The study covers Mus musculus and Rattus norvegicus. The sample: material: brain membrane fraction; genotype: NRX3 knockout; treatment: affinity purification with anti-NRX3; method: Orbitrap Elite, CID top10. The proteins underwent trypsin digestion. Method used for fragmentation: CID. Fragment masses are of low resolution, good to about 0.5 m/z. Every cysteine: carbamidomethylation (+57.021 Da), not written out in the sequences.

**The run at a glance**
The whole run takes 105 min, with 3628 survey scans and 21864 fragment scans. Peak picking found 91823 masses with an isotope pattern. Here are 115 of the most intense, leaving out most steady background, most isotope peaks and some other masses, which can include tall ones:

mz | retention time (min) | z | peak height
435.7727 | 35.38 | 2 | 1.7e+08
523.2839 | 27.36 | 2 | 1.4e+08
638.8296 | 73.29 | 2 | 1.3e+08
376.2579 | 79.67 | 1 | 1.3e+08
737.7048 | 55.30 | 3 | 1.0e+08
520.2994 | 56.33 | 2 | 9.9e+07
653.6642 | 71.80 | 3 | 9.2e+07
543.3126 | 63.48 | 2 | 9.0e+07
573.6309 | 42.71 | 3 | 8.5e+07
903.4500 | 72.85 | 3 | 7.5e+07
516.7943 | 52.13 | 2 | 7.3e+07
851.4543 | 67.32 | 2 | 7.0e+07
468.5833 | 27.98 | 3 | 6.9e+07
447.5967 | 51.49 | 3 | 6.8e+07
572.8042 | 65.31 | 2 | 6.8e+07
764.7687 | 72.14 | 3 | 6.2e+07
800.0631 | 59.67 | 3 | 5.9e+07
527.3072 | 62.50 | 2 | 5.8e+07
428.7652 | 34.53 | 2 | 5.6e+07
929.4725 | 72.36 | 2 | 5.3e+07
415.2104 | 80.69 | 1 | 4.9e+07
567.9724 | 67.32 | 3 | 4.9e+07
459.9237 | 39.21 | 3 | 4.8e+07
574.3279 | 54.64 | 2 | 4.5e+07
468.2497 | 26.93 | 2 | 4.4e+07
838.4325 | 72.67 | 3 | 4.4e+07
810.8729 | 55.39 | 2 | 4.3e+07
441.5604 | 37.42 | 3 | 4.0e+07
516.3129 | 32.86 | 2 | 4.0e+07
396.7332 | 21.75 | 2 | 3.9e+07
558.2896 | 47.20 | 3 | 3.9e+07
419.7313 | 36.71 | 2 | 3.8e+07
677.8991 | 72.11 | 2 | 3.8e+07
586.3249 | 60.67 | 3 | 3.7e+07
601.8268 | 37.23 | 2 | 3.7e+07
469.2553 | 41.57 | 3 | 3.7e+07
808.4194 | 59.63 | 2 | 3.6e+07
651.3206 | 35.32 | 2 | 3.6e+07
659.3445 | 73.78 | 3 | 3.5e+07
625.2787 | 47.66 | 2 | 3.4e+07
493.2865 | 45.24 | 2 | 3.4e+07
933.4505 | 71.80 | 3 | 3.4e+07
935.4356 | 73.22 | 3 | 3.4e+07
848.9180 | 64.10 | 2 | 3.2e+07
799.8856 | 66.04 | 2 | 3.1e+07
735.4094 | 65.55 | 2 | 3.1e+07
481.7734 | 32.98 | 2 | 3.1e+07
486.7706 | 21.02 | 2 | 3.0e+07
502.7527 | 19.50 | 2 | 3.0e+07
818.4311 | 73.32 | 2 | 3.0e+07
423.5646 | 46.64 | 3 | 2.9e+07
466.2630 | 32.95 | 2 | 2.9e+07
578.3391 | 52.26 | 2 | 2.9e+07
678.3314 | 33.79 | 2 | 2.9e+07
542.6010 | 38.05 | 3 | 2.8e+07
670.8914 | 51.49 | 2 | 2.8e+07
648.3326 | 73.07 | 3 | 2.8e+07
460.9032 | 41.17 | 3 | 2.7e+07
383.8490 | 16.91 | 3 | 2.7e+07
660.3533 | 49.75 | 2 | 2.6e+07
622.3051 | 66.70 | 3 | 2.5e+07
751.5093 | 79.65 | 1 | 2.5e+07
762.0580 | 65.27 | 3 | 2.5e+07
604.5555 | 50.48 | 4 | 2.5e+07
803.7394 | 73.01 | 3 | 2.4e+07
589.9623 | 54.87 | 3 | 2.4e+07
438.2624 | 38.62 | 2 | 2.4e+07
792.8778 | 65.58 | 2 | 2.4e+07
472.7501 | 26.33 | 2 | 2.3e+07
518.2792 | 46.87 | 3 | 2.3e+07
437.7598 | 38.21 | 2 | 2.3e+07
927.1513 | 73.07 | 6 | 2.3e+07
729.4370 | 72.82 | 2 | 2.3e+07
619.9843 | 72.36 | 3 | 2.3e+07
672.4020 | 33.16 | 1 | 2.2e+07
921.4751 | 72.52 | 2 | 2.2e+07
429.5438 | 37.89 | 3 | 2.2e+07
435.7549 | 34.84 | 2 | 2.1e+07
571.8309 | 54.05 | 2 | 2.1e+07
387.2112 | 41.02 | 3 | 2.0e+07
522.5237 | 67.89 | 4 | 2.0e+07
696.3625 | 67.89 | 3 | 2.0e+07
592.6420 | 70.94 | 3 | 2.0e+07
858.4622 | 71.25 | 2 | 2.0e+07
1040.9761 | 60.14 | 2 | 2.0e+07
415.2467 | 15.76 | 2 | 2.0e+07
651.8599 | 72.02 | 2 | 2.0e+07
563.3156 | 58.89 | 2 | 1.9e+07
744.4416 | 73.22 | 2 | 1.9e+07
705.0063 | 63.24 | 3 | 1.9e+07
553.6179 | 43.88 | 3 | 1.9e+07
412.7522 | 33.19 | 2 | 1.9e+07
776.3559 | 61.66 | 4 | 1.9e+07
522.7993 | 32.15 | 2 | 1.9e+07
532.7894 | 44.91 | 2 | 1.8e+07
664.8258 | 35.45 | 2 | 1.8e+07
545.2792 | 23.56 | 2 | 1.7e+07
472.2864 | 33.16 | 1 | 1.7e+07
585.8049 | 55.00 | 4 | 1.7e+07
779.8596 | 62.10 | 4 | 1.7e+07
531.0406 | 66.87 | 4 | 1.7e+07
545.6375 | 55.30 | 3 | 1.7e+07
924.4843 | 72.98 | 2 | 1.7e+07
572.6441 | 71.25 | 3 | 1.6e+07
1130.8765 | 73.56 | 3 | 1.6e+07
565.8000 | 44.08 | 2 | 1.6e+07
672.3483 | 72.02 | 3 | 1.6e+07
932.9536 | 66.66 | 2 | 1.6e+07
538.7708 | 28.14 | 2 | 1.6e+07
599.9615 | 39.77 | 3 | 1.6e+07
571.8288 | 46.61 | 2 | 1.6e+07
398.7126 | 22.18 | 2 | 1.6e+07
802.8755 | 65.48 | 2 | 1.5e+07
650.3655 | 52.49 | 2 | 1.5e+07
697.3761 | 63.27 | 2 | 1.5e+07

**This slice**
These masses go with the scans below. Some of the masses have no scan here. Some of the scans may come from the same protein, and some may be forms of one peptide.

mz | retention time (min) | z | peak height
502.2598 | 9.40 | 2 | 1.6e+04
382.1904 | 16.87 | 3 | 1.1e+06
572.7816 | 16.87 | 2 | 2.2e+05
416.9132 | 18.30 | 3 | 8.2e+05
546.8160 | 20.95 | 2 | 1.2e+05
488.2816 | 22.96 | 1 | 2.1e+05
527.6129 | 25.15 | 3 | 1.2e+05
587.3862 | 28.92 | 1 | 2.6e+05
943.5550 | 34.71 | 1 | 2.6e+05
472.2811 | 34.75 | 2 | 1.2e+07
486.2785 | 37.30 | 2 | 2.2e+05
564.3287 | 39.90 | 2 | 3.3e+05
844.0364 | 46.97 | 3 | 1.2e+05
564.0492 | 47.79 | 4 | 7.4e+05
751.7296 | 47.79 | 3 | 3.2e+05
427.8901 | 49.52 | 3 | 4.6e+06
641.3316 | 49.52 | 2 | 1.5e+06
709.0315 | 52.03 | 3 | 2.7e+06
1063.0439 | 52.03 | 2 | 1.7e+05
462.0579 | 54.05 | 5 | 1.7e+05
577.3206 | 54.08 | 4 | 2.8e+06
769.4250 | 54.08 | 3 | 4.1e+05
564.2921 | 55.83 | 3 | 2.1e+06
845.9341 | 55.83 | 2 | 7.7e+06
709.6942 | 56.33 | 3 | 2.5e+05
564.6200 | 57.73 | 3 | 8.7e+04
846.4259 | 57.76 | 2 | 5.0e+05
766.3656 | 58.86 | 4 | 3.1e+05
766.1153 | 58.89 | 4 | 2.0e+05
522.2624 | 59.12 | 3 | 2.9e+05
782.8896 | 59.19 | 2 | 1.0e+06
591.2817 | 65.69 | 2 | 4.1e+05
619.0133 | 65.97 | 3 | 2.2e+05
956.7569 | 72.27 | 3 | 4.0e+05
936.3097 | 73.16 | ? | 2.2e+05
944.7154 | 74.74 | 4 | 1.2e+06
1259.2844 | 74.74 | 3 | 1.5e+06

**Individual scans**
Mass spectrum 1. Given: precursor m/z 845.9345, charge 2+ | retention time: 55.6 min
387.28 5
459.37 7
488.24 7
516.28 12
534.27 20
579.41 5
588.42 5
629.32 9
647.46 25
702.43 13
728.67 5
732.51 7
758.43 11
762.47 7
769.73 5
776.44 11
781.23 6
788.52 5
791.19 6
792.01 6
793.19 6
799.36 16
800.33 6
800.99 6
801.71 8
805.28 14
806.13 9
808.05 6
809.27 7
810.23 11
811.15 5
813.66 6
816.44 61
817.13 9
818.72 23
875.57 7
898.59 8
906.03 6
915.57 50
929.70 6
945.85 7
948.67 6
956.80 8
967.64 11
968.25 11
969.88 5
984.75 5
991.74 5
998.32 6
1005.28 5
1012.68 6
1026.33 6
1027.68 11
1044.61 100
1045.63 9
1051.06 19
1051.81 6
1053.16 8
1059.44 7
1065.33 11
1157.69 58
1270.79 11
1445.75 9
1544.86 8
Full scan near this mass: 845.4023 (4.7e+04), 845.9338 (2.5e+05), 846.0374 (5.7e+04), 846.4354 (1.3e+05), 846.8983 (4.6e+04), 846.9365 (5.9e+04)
Fragment matches: 459.37 -> y4; 588.42 -> y5; 702.43 -> y6; 816.44 -> y7; 915.57 -> y8; 1044.61 -> y9; 1157.69 -> y10; 579.41 -> y10^2+; 1270.79 -> y11; 534.27 -> b5; 647.46 -> b6; 776.44 -> b7; 875.57 -> b8; 1445.75 -> b13; 1544.86 -> b14; 799.36 -> y7-NH3; 898.59 -> y8-NH3; 516.28 -> b5-H2O; 629.32 -> b6-H2O; 758.43 -> b7-H2O; 800.33 -> y7-NH3 iso1; 1045.63 -> y9 iso1
What it could be:
  TGDFLIEVNNENVVK (0.99)
Protein: SH3 and multiple ankyrin repeat domains protein 2 (Shank2, Q80Z38, Mus musculus)

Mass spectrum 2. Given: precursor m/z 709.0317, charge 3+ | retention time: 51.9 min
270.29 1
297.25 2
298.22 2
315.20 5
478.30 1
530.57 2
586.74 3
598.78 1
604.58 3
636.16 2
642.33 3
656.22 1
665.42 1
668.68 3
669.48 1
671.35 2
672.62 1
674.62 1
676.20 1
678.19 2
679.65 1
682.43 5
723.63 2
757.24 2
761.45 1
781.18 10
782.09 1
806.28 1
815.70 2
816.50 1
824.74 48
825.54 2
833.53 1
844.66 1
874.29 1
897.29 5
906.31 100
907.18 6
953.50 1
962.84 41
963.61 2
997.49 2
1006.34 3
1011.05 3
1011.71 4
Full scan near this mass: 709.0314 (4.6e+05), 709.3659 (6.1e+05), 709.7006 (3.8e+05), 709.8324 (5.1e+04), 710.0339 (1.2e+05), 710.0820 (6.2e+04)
Fragment matches: 723.63 -> y12^2+; 781.18 -> y13^2+; 824.74 -> y14^2+; 906.31 -> y15^2+; 604.58 -> y15^3+; 962.84 -> y16^2+; 642.33 -> y16^3+; 1006.34 -> y17^2+; 671.35 -> y17^3+; 315.20 -> b3; 897.29 -> y15-H2O^2+
What it could be:
  NSLYSDCIIEDKTVVLQK (0.99)
Protein: a variant or close relative of SH3 and multiple ankyrin repeat domains protein 2 (Shank2, Q80Z38, Mus musculus)

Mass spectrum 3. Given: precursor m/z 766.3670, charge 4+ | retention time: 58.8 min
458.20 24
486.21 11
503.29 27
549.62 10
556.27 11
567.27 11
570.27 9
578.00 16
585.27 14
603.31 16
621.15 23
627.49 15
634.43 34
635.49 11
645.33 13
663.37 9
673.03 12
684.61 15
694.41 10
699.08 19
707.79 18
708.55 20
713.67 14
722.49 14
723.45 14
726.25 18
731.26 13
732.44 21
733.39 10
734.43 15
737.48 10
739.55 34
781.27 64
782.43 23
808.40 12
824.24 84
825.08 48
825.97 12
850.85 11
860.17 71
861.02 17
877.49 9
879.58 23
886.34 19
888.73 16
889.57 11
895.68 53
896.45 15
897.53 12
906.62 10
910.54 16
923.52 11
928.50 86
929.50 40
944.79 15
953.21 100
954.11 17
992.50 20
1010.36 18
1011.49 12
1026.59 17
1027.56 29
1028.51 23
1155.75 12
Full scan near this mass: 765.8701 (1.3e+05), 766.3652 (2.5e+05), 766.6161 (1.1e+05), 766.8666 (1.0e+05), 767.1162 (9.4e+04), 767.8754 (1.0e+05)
Fragment matches: 781.27 -> y13^2+; 824.24 -> y14^2+; 860.17 -> y15^2+; 895.68 -> y16^2+; 953.21 -> y17^2+; 1026.59 -> y18^2+; 645.33 -> b6; 808.40 -> b7; 923.52 -> b8; 1010.36 -> b9; 1011.49 -> b9 iso1
What it could be:
  HYTVGSYDSFDAASDCIIEDKTVVLQK as its M+1 isotope (0.99)
Protein: SH3 and multiple ankyrin repeat domains protein 2 (Shank2, Q80Z38, Mus musculus)

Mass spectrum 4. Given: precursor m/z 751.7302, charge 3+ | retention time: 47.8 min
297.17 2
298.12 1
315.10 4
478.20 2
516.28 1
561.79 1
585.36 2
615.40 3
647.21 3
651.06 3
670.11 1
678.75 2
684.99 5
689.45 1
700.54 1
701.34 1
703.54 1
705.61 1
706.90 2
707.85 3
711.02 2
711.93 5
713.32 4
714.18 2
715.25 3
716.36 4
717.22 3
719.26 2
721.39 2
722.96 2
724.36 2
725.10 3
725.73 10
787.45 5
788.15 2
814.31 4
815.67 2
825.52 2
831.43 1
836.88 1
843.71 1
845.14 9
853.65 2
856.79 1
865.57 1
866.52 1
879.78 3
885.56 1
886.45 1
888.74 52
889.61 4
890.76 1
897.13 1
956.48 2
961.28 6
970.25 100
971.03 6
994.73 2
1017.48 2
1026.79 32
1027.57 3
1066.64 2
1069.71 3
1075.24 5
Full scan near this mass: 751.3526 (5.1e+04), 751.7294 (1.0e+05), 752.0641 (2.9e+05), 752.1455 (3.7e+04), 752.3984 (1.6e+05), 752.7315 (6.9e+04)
Compared with scan 2, the neutral mass is about 128.10 Da heavier. Shared peaks include that scan's b3. Shifted by that mass, divided by the ion's charge: scan 2's y12^2+ to 787.45 (y13^2+ here), y13^2+ to 845.14 (y14^2+ here), y14^2+ to 888.74 (y15^2+ here), y15^2+ to 970.25 (y16^2+ here), y16^2+ to 1026.79 (y17^2+ here).
Fragment matches: 615.40 -> y5; 815.67 -> y7; 651.06 -> y11^2+; 787.45 -> y13^2+; 845.14 -> y14^2+; 888.74 -> y15^2+; 970.25 -> y16^2+; 1026.79 -> y17^2+; 315.10 -> b3
What it could be:
  NSLYSDCIIEDKTVVLQKK (0.99)
Protein: a variant or close relative of SH3 and multiple ankyrin repeat domains protein 2 (Shank2, Q80Z38, Mus musculus)

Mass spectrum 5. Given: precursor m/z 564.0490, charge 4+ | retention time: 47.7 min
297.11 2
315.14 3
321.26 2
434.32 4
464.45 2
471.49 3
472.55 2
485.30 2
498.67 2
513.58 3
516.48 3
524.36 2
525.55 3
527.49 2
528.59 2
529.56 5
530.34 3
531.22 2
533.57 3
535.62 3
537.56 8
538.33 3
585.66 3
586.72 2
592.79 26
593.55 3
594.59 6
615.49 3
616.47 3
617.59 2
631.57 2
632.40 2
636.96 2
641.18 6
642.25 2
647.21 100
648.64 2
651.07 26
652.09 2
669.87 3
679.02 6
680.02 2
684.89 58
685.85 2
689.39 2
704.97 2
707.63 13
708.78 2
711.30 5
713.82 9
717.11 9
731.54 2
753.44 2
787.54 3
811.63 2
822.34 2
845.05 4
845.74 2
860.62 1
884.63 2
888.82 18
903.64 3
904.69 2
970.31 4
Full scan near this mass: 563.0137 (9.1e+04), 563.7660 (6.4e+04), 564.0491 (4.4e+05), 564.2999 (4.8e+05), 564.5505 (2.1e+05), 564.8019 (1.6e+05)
The same neutral mass as scan 4, at another charge and at about the same time. The peaks in common include that scan's b3, y5, y11^2+, y13^2+, y14^2+ and y15^2+.
Fragment matches: 516.48 -> y4; 615.49 -> y5; 594.59 -> y10^2+; 651.07 -> y11^2+; 707.63 -> y12^2+; 787.54 -> y13^2+; 845.05 -> y14^2+; 888.82 -> y15^2+; 592.79 -> y15^3+; 684.89 -> y17^3+; 713.82 -> y18^3+; 315.14 -> b3; 822.34 -> b7-H2O; 647.21 -> y16^3+ or b11-H2O^2+
What it could be:
  NSLYSDCIIEDKTVVLQKK (0.99)
Protein: a variant or close relative of SH3 and multiple ankyrin repeat domains protein 2 (Shank2, Q80Z38, Mus musculus)

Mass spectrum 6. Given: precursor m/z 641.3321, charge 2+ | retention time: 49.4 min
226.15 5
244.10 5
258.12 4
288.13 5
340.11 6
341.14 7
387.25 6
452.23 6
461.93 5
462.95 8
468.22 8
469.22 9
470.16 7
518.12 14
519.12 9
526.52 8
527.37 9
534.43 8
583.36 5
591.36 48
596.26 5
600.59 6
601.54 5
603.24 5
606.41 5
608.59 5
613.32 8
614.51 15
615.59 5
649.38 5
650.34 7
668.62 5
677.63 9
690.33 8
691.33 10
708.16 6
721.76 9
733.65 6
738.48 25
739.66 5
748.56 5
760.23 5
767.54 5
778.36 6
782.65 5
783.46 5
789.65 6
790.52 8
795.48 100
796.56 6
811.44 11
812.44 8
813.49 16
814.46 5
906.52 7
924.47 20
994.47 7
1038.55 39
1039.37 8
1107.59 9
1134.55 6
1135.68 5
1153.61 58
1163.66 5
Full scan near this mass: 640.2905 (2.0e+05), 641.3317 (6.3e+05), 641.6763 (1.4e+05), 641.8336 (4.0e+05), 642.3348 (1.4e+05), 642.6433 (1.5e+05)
Fragment matches: 288.13 -> y2; 387.25 -> y3; 534.43 -> y4; 591.36 -> y5; 738.48 -> y6; 795.48 -> y7; 924.47 -> y8; 1038.55 -> y9; 1153.61 -> y10; 244.10 -> b2; 691.33 -> b6; 994.47 -> b9; 1107.59 -> b10; 778.36 -> y7-NH3; 906.52 -> y8-H2O; 226.15 -> b2-H2O; 340.11 -> b3-H2O; 341.14 -> b3-NH3; 469.22 -> b4-H2O; 527.37 -> b5-NH3; 739.66 -> y6 iso1; 796.56 -> y7 iso1; 1039.37 -> y9 iso1
What it could be:
  KDNEGFGFVLR (0.99)
Protein: SH3 and multiple ankyrin repeat domains protein 2 (Shank2, Q80Z38, Mus musculus)

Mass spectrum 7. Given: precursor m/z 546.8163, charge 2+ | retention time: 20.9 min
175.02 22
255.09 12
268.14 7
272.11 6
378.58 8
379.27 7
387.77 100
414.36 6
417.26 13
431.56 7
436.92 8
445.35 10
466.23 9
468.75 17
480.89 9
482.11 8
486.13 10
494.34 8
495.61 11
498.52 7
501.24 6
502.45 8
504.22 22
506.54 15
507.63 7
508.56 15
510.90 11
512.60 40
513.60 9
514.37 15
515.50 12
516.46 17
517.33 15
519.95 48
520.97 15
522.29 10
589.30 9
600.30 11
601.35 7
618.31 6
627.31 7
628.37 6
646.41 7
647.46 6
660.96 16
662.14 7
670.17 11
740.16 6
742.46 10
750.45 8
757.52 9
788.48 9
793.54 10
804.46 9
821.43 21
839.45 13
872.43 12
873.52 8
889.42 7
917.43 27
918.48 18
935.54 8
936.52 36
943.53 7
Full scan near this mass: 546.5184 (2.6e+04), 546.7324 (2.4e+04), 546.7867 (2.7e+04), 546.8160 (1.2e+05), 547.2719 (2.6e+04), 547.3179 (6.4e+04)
Fragment matches: 175.02 -> y1; 272.11 -> y2; 414.36 -> y4; 742.46 -> y7; 839.45 -> y8; 936.52 -> y9; 468.75 -> y9^2+; 750.45 -> b7; 821.43 -> b8; 255.09 -> y2-NH3; 804.46 -> b8-NH3
What it could be:
  RPPNTLAAPR (0.99)
Protein: SH3 and multiple ankyrin repeat domains protein 2 (Shank2, Q80Z38, Mus musculus)

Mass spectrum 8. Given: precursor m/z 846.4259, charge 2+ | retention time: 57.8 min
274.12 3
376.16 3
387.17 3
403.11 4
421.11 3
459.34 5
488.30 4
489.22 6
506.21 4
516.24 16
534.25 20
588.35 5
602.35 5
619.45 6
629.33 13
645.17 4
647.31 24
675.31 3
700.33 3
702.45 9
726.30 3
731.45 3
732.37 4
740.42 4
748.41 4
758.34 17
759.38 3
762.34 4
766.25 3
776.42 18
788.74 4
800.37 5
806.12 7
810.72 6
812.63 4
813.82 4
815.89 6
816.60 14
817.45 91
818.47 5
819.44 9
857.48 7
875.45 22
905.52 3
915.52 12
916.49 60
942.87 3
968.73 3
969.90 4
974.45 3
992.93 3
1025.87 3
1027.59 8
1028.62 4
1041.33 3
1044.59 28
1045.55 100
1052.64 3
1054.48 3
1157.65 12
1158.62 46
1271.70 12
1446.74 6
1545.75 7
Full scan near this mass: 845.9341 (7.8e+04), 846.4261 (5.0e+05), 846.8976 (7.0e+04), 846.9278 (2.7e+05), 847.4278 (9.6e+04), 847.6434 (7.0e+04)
Relative to scan 1, this peptide measures about 0.98 Da heavier. The peaks in common include that scan's b5, b6, b7, b8, y4, y5 and y6.
Fragment matches: 459.34 -> y4; 588.35 -> y5; 702.45 -> y6; 817.45 -> y7; 916.49 -> y8; 1045.55 -> y9; 1158.62 -> y10; 1271.70 -> y11; 274.12 -> b3; 421.11 -> b4; 534.25 -> b5; 647.31 -> b6; 776.42 -> b7; 875.45 -> b8; 1446.74 -> b13; 1545.75 -> b14; 800.37 -> y7-NH3; 1027.59 -> y9-H2O; 403.11 -> b4-H2O; 516.24 -> b5-H2O; 629.33 -> b6-H2O; 758.34 -> b7-H2O; 857.48 -> b8-H2O; 506.21 -> a5; 619.45 -> a6; 748.41 -> a7; 759.38 -> b7-H2O iso1; 818.47 -> y7 iso1; 1028.62 -> y9-H2O iso1
What it could be:
  TGDFLIEVN(+0.98)NENVVK (0.85)
  TGDFLIEVNN(+0.98)ENVVK (0.15)
Protein: SH3 and multiple ankyrin repeat domains protein 2 (Shank2, Q80Z38, Mus musculus)

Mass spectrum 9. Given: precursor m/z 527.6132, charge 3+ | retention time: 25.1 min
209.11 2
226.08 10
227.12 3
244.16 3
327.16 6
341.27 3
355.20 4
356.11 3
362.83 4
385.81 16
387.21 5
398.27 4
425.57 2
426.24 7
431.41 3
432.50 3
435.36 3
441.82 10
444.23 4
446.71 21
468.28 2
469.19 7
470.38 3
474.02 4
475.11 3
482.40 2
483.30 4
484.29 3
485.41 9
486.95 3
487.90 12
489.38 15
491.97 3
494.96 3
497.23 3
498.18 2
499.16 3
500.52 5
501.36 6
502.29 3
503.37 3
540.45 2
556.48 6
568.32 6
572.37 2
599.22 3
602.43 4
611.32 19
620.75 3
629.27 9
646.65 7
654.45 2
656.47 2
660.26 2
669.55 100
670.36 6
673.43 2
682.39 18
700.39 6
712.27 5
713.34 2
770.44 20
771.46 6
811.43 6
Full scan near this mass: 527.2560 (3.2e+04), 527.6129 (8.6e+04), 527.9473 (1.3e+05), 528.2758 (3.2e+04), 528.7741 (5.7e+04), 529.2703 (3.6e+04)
Fragment matches: 387.21 -> y3; 602.43 -> y5; 673.43 -> y6; 770.44 -> y7; 385.81 -> y7^2+; 669.55 -> y12^2+; 489.38 -> y13^3+; 244.16 -> b2; 341.27 -> b3; 599.22 -> b5; 712.27 -> b6; 811.43 -> b7; 226.08 -> b2-H2O; 713.34 -> b6 iso1; 771.46 -> y7 iso1
What it could be:
  DKPEEIVPASKPS(+27.99)R (0.75)
  DKPEEIVPAS(+27.99)KPSR (0.10)
Protein: SH3 and multiple ankyrin repeat domains protein 2 (Shank2, Q80Z38, Mus musculus)

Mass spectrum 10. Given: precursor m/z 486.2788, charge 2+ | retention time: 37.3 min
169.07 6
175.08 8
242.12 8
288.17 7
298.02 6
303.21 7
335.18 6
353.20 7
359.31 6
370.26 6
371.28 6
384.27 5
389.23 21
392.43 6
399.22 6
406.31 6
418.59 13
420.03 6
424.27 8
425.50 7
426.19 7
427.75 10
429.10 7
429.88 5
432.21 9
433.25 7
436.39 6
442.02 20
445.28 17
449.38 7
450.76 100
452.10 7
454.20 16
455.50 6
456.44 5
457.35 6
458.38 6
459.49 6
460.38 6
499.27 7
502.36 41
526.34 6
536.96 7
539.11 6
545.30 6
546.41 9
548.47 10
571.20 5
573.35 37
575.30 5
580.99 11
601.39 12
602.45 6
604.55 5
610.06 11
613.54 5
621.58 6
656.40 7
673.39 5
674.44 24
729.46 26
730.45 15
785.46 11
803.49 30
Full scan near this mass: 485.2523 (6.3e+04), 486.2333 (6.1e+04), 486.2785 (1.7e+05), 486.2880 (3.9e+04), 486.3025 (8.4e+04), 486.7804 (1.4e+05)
Fragment matches: 175.08 -> y1; 288.17 -> y2; 389.23 -> y3; 502.36 -> y4; 573.35 -> y5; 674.44 -> y6; 803.49 -> y7; 450.76 -> y8^2+; 169.07 -> b2; 399.22 -> b4; 785.46 -> y7-H2O; 452.10 -> b5-H2O
What it could be:
  APT(+27.99)TALTLR (0.90)
Protein: SH3 and multiple ankyrin repeat domains protein 2 (Shank2, Q80Z38, Mus musculus)

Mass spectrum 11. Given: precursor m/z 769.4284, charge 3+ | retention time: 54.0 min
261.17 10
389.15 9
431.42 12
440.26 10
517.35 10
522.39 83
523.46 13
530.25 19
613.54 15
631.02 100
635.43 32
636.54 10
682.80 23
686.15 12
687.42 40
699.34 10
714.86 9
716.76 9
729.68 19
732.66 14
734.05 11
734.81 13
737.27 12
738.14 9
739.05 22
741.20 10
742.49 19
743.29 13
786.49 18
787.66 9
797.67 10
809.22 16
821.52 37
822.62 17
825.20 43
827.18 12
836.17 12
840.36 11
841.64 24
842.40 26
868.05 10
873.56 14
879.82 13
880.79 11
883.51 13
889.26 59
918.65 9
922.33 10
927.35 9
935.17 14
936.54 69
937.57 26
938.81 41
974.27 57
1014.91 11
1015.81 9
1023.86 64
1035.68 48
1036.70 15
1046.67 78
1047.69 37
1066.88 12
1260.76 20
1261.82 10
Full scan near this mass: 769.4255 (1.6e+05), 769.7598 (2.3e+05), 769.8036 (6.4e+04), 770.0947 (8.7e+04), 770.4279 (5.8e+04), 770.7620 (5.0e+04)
Fragment matches: 522.39 -> y4; 635.43 -> y5; 821.52 -> y7; 936.54 -> y8; 1035.68 -> y9; 1260.76 -> y11; 631.02 -> y11^2+; 825.20 -> y14^2+; 889.26 -> y15^2+; 938.81 -> y16^2+; 974.27 -> y17^2+; 1023.86 -> y18^2+; 261.17 -> b2; 431.42 -> b4; 530.25 -> b5; 918.65 -> b8; 1046.67 -> b9; 1066.88 -> b19^2+; 686.15 -> b12^2+ or y12-H2O^2+; 523.46 -> y4 iso1; 822.62 -> y7 iso1; 937.57 -> y8 iso1; 1036.70 -> y9 iso1; 1047.69 -> b9 iso1; 1261.82 -> y11 iso1
What it could be:
  LFVAVKPYQPQVDGEIPLHR (0.99)
Protein: SH3 and multiple ankyrin repeat domains protein 2 (Shank2, Q80Z38, Mus musculus)

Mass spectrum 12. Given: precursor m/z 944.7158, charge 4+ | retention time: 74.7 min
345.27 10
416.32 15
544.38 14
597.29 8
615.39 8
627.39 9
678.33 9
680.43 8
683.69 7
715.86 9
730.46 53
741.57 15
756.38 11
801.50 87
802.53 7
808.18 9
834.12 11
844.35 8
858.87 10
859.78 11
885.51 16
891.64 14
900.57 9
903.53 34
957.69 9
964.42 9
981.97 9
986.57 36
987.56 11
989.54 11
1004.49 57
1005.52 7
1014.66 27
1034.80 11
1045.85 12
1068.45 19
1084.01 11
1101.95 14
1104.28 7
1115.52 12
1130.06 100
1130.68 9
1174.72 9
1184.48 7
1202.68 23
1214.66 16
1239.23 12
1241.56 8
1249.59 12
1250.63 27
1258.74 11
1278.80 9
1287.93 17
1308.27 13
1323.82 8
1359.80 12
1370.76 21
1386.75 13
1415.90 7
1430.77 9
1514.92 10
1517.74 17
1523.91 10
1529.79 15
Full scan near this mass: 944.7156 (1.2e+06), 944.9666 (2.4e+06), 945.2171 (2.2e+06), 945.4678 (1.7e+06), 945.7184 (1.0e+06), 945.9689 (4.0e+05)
Fragment matches: 345.27 -> y3; 416.32 -> y4; 544.38 -> y5; 730.46 -> y6; 801.50 -> y7; 900.57 -> y8; 957.69 -> y9; 1014.66 -> y10; 1258.74 -> y12; 989.54 -> y18^2+; 1130.06 -> y21^2+; 1239.23 -> y23^2+; 1287.93 -> y24^2+; 1386.75 -> y26^2+; 627.39 -> b6; 756.38 -> b7; 903.53 -> b8; 1004.49 -> b9; 1202.68 -> b11; 1370.76 -> b13; 1517.74 -> b14; 1523.91 -> b29^2+; 1278.80 -> y24-H2O^2+; 885.51 -> b8-H2O; 986.57 -> b9-H2O; 1184.48 -> b11-H2O; 1250.63 -> b23-H2O^2+; 1308.27 -> b24-H2O^2+; 1514.92 -> b29-H2O^2+; 1045.85 -> b19^2+ or y19^2+; 802.53 -> y7 iso1; 987.56 -> b9-H2O iso1; 1005.52 -> b9 iso1
What it could be:
  ADTPIEEFTPTPAFPALQYLESVDEGGVAWQAGLR (0.99)
Protein: SH3 and multiple ankyrin repeat domains protein 2 (Shank2, Q80Z38, Mus musculus)

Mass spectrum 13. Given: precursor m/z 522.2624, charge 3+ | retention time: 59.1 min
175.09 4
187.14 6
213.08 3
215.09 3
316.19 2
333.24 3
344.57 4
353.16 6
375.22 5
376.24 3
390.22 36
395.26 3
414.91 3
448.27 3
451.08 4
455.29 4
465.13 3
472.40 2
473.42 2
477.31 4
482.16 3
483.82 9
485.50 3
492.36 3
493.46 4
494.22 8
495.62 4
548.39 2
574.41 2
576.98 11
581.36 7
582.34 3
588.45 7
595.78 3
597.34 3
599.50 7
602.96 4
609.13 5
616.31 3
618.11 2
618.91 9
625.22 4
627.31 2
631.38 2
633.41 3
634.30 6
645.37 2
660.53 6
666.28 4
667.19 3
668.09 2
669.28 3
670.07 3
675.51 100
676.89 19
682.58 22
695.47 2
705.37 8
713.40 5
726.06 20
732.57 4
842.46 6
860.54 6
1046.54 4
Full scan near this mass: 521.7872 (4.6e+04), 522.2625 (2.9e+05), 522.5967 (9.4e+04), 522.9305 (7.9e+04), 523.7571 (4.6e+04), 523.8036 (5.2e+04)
Fragment matches: 175.09 -> y1; 333.24 -> y3; 390.22 -> y4; 705.37 -> y6; 455.29 -> y8^2+; 483.82 -> y9^2+; 548.39 -> y10^2+; 576.98 -> y11^2+; 633.41 -> y12^2+; 676.89 -> y13^2+; 599.50 -> b6; 713.40 -> b8; 860.54 -> b9; 1046.54 -> b10; 316.19 -> y3-NH3; 395.26 -> b4-H2O; 581.36 -> b6-H2O; 842.46 -> b9-H2O; 582.34 -> b6-H2O iso1
What it could be:
  VLSIGEGGFWEGSAR (0.99)
Protein: SH3 and multiple ankyrin repeat domains protein 2 (Shank2, Q80Z38, Mus musculus)

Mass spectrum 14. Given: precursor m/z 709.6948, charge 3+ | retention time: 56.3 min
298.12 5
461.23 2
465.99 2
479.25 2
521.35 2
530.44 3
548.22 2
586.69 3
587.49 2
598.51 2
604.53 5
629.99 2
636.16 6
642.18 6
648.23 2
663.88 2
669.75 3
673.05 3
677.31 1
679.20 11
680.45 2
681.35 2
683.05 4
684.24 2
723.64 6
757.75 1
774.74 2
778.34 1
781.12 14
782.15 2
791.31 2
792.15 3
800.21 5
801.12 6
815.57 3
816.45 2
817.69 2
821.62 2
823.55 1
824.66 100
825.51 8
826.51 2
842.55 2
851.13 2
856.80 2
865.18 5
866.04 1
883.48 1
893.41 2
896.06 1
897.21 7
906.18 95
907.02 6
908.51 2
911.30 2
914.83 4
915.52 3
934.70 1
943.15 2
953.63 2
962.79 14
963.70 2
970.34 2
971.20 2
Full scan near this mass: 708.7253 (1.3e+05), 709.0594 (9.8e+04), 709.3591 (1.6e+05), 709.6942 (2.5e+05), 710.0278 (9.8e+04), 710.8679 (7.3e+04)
Fragment matches: 815.57 -> y7; 530.44 -> y9^2+; 723.64 -> y12^2+; 781.12 -> y13^2+; 824.66 -> y14^2+; 906.18 -> y15^2+; 962.79 -> y16^2+; 479.25 -> b4; 298.12 -> b3-H2O; 461.23 -> b4-H2O; 816.45 -> y7 iso1
What it could be:
  N(+0.98)SLYSDCIIEDKTVVLQK as its M+1 isotope (0.90)
Protein: a variant or close relative of SH3 and multiple ankyrin repeat domains protein 2 (Shank2, Q80Z38, Mus musculus)

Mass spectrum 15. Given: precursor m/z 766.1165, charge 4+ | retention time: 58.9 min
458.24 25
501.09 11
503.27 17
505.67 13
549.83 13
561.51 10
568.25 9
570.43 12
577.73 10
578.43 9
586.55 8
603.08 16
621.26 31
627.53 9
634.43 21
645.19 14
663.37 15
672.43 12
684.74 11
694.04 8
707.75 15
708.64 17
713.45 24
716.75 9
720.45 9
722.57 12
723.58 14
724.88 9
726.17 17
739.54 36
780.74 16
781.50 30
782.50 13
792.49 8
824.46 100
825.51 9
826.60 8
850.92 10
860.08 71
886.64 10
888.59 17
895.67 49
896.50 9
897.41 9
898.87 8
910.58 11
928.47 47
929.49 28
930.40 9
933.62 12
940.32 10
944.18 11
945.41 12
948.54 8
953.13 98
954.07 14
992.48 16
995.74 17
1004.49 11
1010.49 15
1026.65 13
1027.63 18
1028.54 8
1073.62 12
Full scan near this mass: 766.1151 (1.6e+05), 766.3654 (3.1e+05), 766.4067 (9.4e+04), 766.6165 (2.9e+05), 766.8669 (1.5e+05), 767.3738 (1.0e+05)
Fragment matches: 824.46 -> y14^2+; 860.08 -> y15^2+; 895.67 -> y16^2+; 953.13 -> y17^2+; 1026.65 -> y18^2+; 645.19 -> b6; 1010.49 -> b9; 672.43 -> b12^2+; 945.41 -> b17^2+
What it could be:
  HYTVGSYDSFDAASDCIIEDKTVVLQK (0.99)
Protein: SH3 and multiple ankyrin repeat domains protein 2 (Shank2, Q80Z38, Mus musculus)

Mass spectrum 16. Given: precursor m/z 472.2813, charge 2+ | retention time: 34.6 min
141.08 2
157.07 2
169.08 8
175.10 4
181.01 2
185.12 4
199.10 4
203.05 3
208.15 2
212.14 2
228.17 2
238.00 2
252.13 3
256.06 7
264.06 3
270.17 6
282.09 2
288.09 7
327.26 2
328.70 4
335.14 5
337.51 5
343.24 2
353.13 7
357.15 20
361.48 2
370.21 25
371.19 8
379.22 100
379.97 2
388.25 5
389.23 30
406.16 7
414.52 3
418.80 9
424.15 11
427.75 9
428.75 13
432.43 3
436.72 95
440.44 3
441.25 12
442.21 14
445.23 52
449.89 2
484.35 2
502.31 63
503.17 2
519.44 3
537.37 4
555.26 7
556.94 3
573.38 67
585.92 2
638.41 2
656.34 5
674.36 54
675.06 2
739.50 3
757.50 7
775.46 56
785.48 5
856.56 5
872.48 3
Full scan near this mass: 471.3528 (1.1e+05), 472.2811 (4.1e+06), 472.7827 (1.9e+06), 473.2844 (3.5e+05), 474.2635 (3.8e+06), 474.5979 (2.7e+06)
Relative to scan 10, this peptide measures about 28.00 Da lighter. Shared peaks include scan 10's b2, y1, y2, y3, y4, y5 and y6. Moved by the same mass, divided by the ion's charge: scan 10's y7 to 775.46, y8^2+ to 436.72.
Fragment matches: 175.10 -> y1; 288.09 -> y2; 389.23 -> y3; 502.31 -> y4; 573.38 -> y5; 674.36 -> y6; 775.46 -> y7; 388.25 -> y7^2+; 872.48 -> y8; 436.72 -> y8^2+; 169.08 -> b2; 442.21 -> b5; 555.26 -> b6; 157.07 -> y1-H2O; 484.35 -> y4-H2O; 757.50 -> y7-H2O; 379.22 -> y7-H2O^2+; 427.75 -> y8-H2O^2+; 252.13 -> b3-H2O; 353.13 -> b4-H2O; 424.15 -> b5-H2O; 537.37 -> b6-H2O; 638.41 -> b7-H2O; 141.08 -> a2; 503.17 -> y4 iso1
What it could be:
  APTTALTLR (0.99)
Protein: SH3 and multiple ankyrin repeat domains protein 2 (Shank2, Q80Z38, Mus musculus)

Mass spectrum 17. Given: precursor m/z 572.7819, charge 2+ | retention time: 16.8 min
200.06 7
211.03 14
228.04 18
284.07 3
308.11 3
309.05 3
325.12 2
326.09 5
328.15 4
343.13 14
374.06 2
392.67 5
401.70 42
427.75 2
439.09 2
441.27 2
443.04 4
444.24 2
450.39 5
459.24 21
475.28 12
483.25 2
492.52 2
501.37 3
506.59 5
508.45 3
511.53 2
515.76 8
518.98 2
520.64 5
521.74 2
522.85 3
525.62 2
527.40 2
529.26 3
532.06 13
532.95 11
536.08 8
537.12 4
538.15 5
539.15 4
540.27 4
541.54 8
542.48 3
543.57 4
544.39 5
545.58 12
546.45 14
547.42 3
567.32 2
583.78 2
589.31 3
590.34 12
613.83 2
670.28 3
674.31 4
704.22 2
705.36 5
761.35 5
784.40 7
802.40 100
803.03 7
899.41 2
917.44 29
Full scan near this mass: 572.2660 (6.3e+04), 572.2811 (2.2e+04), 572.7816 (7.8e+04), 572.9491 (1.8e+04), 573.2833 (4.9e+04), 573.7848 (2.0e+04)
Fragment matches: 475.28 -> y4; 590.34 -> y5; 705.36 -> y6; 802.40 -> y7; 401.70 -> y7^2+; 917.44 -> y8; 459.24 -> y8^2+; 228.04 -> b2; 343.13 -> b3; 670.28 -> b6; 784.40 -> y7-H2O; 899.41 -> y8-H2O; 211.03 -> b2-NH3; 325.12 -> b3-H2O; 326.09 -> b3-NH3; 538.15 -> b5-NH3; 200.06 -> a2
What it could be:
  NLDPDDTARK (0.99)
Protein: SH3 and multiple ankyrin repeat domains protein 2 (Shank2, Q80Z38, Mus musculus)

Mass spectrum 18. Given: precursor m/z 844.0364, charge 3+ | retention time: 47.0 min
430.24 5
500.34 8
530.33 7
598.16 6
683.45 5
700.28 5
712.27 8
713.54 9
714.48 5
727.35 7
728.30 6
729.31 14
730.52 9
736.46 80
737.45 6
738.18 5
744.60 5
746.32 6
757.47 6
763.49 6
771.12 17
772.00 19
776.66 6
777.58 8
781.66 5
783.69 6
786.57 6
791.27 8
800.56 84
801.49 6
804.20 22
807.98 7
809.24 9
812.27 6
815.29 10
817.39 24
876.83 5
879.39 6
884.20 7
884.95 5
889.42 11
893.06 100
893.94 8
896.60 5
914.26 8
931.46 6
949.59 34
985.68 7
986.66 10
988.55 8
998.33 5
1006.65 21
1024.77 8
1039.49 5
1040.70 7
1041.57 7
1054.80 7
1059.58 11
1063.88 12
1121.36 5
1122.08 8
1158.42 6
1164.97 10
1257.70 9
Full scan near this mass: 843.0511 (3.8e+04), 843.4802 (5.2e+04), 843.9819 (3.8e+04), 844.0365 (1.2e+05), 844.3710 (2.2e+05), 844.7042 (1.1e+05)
Fragment matches: 500.34 -> y4; 889.42 -> y8; 1059.58 -> y10; 800.56 -> y15^2+; 893.06 -> y17^2+; 949.59 -> y18^2+; 1006.65 -> y19^2+; 1063.88 -> y20^2+; 1164.97 -> y22^2+; 815.29 -> y23^3+; 746.32 -> b7; 931.46 -> b9; 729.31 -> b7-NH3 or y7; 736.46 -> y13^2+ or b14^2+; 772.00 -> b15^2+ or y14^2+
What it could be:
  SNSDN(+0.98)NLNAGAPEWAVCSAATSHR (0.50)
  SNSDNN(+0.98)LNAGAPEWAVCSAATSHR (0.40)
  SN(+0.98)SDNNLNAGAPEWAVCSAATSHR (0.05)
Protein: SH3 and multiple ankyrin repeat domains protein 2 (Shank2, Q80Z38, Mus musculus)

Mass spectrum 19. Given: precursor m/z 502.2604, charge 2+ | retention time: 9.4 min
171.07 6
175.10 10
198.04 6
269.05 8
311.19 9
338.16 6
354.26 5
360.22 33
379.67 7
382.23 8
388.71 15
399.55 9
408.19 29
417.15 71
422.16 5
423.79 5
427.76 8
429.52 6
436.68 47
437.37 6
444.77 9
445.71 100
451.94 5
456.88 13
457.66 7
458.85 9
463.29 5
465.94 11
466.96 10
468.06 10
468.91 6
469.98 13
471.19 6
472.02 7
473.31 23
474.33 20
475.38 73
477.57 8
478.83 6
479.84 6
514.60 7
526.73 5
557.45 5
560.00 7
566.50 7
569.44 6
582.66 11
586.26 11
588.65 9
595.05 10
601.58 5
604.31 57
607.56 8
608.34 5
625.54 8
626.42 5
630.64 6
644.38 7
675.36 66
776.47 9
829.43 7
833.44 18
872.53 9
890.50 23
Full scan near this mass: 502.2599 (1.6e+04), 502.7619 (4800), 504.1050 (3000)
Fragment matches: 175.10 -> y1; 360.22 -> y3; 475.38 -> y4; 604.31 -> y5; 675.36 -> y6; 338.16 -> y6^2+; 776.47 -> y7; 388.71 -> y7^2+; 833.44 -> y8; 417.15 -> y8^2+; 890.50 -> y9; 445.71 -> y9^2+; 171.07 -> b2; 644.38 -> b7; 829.43 -> b9; 586.26 -> y5-H2O; 872.53 -> y9-H2O; 436.68 -> y9-H2O^2+; 311.19 -> b4-H2O; 382.23 -> b5-H2O
What it could be:
  LGGTAEDGKR (0.99)
Protein: SH3 and multiple ankyrin repeat domains protein 2 (Shank2, Q80Z38, Mus musculus)

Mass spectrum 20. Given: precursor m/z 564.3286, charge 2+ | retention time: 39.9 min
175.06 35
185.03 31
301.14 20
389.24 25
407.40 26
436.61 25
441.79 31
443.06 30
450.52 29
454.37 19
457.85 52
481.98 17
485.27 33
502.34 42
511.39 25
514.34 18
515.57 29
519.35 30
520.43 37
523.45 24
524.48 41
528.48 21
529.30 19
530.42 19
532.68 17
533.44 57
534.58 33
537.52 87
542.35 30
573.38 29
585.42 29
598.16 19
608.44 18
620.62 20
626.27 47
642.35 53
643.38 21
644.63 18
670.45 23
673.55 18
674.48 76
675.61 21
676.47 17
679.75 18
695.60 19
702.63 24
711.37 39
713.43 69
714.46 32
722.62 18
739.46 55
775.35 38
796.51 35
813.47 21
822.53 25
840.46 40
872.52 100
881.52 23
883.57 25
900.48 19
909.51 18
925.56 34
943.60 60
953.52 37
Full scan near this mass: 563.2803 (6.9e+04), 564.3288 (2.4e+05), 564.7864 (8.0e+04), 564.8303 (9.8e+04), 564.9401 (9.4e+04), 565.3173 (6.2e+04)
Relative to scan 10, this peptide measures about 156.10 Da heavier. The peaks in common include that scan's y1, y3, y4, y5 and y6.
Fragment matches: 175.06 -> y1; 389.24 -> y3; 502.34 -> y4; 573.38 -> y5; 674.48 -> y6; 775.35 -> y7; 872.52 -> y8; 943.60 -> y9; 185.03 -> b1; 454.37 -> b4; 626.27 -> b6; 739.46 -> b7; 840.46 -> b8; 953.52 -> b9; 608.44 -> b6-H2O; 822.53 -> b8-H2O; 675.61 -> y6 iso1
What it could be:
  (+27.99)-RAPTTALTLR (0.90)
Protein: SH3 and multiple ankyrin repeat domains protein 2 (Shank2, Q80Z38, Mus musculus)

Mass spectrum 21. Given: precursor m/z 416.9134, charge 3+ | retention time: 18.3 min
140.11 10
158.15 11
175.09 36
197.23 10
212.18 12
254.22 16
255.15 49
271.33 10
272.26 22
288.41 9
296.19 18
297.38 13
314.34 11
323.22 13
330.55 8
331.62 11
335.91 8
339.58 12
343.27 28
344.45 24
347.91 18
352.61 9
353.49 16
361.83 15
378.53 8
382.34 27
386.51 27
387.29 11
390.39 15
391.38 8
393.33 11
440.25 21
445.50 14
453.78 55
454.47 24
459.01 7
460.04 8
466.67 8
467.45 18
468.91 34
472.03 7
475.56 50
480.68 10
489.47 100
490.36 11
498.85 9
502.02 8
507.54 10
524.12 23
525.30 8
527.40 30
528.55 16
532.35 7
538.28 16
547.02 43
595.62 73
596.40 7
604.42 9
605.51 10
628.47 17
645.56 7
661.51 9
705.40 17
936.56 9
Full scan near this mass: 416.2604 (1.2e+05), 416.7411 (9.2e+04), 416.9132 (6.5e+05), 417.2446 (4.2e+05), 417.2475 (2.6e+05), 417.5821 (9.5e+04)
Against scan 7, the neutral mass is about 156.10 Da heavier. The peaks in common include scan 7's y1, y2, y9 and y9^2+.
Fragment matches: 175.09 -> y1; 272.26 -> y2; 343.27 -> y3; 527.40 -> y5; 628.47 -> y6; 936.56 -> y9; 468.91 -> y9^2+; 547.02 -> y10^2+; 361.83 -> b6^2+; 453.78 -> b8^2+; 489.47 -> b9^2+; 158.15 -> y1-NH3; 460.04 -> y9-H2O^2+; 296.19 -> b2-NH3; 393.33 -> b3-NH3; 382.34 -> a3; 254.22 -> y2-H2O or b4^2+
What it could be:
  RRPPNTLAAPR (0.99)
Protein: SH3 and multiple ankyrin repeat domains protein 2 (Shank2, Q80Z38, Mus musculus)

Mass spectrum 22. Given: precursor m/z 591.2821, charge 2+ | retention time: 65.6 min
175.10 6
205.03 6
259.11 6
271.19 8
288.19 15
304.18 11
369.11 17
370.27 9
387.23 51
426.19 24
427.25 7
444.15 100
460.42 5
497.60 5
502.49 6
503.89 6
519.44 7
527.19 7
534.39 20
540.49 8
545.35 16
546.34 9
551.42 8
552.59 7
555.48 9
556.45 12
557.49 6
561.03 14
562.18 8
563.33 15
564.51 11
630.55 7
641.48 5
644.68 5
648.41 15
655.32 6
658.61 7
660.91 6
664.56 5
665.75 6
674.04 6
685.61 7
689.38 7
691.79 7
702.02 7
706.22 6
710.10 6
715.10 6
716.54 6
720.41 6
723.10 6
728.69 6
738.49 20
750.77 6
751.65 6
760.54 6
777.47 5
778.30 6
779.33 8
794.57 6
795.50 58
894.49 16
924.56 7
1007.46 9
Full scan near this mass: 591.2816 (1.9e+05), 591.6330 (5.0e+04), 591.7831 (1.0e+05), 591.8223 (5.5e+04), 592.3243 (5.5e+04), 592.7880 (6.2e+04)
Relative to scan 6, the neutral mass is about 100.10 Da lighter. Recurring here: scan 6's y2, y4, y6, y7 and y8. Shifted by that mass: scan 6's b9 to 894.49 (b8 here), b10 to 1007.46 (b9 here).
Fragment matches: 175.10 -> y1; 288.19 -> y2; 534.39 -> y4; 738.49 -> y6; 795.50 -> y7; 924.56 -> y8; 444.15 -> b4; 648.41 -> b6; 894.49 -> b8; 1007.46 -> b9; 271.19 -> y2-NH3; 369.11 -> b3-H2O; 426.19 -> b4-H2O; 778.30 -> b7-NH3; 563.33 -> a5; 387.23 -> y3 or b3
What it could be:
  (+27.99)-DNEGFGFVLR (0.90)
Protein: SH3 and multiple ankyrin repeat domains protein 2 (Shank2, Q80Z38, Mus musculus)

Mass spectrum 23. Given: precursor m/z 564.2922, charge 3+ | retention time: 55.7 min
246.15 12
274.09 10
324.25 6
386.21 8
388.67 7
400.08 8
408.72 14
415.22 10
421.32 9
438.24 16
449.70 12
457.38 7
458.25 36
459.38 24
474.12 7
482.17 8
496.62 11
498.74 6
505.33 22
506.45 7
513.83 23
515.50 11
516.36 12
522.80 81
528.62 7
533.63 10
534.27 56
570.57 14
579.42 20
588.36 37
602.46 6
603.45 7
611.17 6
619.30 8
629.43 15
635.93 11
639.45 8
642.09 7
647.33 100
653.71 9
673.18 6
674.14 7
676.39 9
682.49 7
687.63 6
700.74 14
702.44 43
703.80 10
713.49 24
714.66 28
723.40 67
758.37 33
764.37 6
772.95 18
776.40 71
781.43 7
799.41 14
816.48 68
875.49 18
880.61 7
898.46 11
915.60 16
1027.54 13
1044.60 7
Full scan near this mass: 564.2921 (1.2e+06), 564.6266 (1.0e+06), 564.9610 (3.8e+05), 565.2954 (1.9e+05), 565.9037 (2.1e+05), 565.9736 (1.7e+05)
The same neutral mass as scan 1, at another charge and at about the same time. The peaks in common include scan 1's b7, b8, y5, y6, y7, y8, y9 and y10^2+.
Fragment matches: 588.36 -> y5; 702.44 -> y6; 816.48 -> y7; 408.72 -> y7^2+; 915.60 -> y8; 458.25 -> y8^2+; 1044.60 -> y9; 522.80 -> y9^2+; 579.42 -> y10^2+; 635.93 -> y11^2+; 274.09 -> b3; 421.32 -> b4; 534.27 -> b5; 647.33 -> b6; 776.40 -> b7; 388.67 -> b7^2+; 875.49 -> b8; 438.24 -> b8^2+; 723.40 -> b13^2+; 772.95 -> b14^2+; 799.41 -> y7-NH3; 898.46 -> y8-NH3; 1027.54 -> y9-NH3; 513.83 -> y9-H2O^2+; 516.36 -> b5-H2O; 629.43 -> b6-H2O; 246.15 -> y2 or a3
What it could be:
  TGDFLIEVNNENVVK (0.99)
Protein: SH3 and multiple ankyrin repeat domains protein 2 (Shank2, Q80Z38, Mus musculus)

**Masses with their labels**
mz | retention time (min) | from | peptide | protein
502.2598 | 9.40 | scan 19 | LGGTAEDGKR | Shank2
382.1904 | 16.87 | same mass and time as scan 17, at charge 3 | NLDPDDTARK | Shank2
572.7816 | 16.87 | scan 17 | NLDPDDTARK | Shank2
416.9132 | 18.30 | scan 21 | RRPPNTLAAPR | Shank2
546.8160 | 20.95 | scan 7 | RPPNTLAAPR | Shank2
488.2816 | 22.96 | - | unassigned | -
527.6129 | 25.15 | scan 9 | DKPEEIVPASKPS(+27.99)R (site uncertain) | Shank2
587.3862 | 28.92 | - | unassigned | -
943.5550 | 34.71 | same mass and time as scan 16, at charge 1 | APTTALTLR | Shank2
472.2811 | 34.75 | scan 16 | APTTALTLR | Shank2
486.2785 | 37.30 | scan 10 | APT(+27.99)TALTLR | Shank2
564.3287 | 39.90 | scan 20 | (+27.99)-RAPTTALTLR | Shank2
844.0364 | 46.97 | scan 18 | SNSDN(+0.98)NLNAGAPEWAVCSAATSHR (site uncertain) | Shank2
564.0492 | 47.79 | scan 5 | NSLYSDCIIEDKTVVLQKK | a variant or close relative of Shank2
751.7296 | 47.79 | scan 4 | NSLYSDCIIEDKTVVLQKK | a variant or close relative of Shank2
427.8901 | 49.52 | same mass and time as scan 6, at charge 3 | KDNEGFGFVLR | Shank2
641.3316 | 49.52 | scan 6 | KDNEGFGFVLR | Shank2
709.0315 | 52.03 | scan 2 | NSLYSDCIIEDKTVVLQK | a variant or close relative of Shank2
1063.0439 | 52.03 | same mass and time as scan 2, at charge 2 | NSLYSDCIIEDKTVVLQK | a variant or close relative of Shank2
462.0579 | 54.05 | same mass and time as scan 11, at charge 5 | LFVAVKPYQPQVDGEIPLHR | Shank2
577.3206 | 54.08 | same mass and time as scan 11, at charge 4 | LFVAVKPYQPQVDGEIPLHR | Shank2
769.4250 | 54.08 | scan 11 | LFVAVKPYQPQVDGEIPLHR | Shank2
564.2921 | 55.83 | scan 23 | TGDFLIEVNNENVVK | Shank2
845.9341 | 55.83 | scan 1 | TGDFLIEVNNENVVK | Shank2
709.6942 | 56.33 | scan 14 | N(+0.98)SLYSDCIIEDKTVVLQK as its M+1 isotope | a variant or close relative of Shank2
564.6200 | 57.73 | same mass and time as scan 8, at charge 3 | TGDFLIEVN(+0.98)NENVVK (site uncertain) | Shank2
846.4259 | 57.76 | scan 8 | TGDFLIEVN(+0.98)NENVVK (site uncertain) | Shank2
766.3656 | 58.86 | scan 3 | HYTVGSYDSFDAASDCIIEDKTVVLQK as its M+1 isotope | Shank2
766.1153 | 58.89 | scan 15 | HYTVGSYDSFDAASDCIIEDKTVVLQK | Shank2
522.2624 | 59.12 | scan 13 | VLSIGEGGFWEGSAR | Shank2
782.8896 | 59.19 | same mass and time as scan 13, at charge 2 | VLSIGEGGFWEGSAR | Shank2
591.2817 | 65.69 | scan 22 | (+27.99)-DNEGFGFVLR | Shank2
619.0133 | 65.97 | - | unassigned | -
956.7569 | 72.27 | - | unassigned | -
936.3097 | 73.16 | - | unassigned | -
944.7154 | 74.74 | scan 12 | ADTPIEEFTPTPAFPALQYLESVDEGGVAWQAGLR | Shank2
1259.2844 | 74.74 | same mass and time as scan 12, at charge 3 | ADTPIEEFTPTPAFPALQYLESVDEGGVAWQAGLR | Shank2

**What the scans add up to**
- Scans 1, 2, 3, 4, 5, 6, 7, 8, 9, 10, 11, 12, 13, 14, 15, 16, 17, 18, 19, 20, 21, 22 and 23: 17 peptides of SH3 and multiple ankyrin repeat domains protein 2 (Shank2, Q80Z38, Mus musculus) or of its close relatives.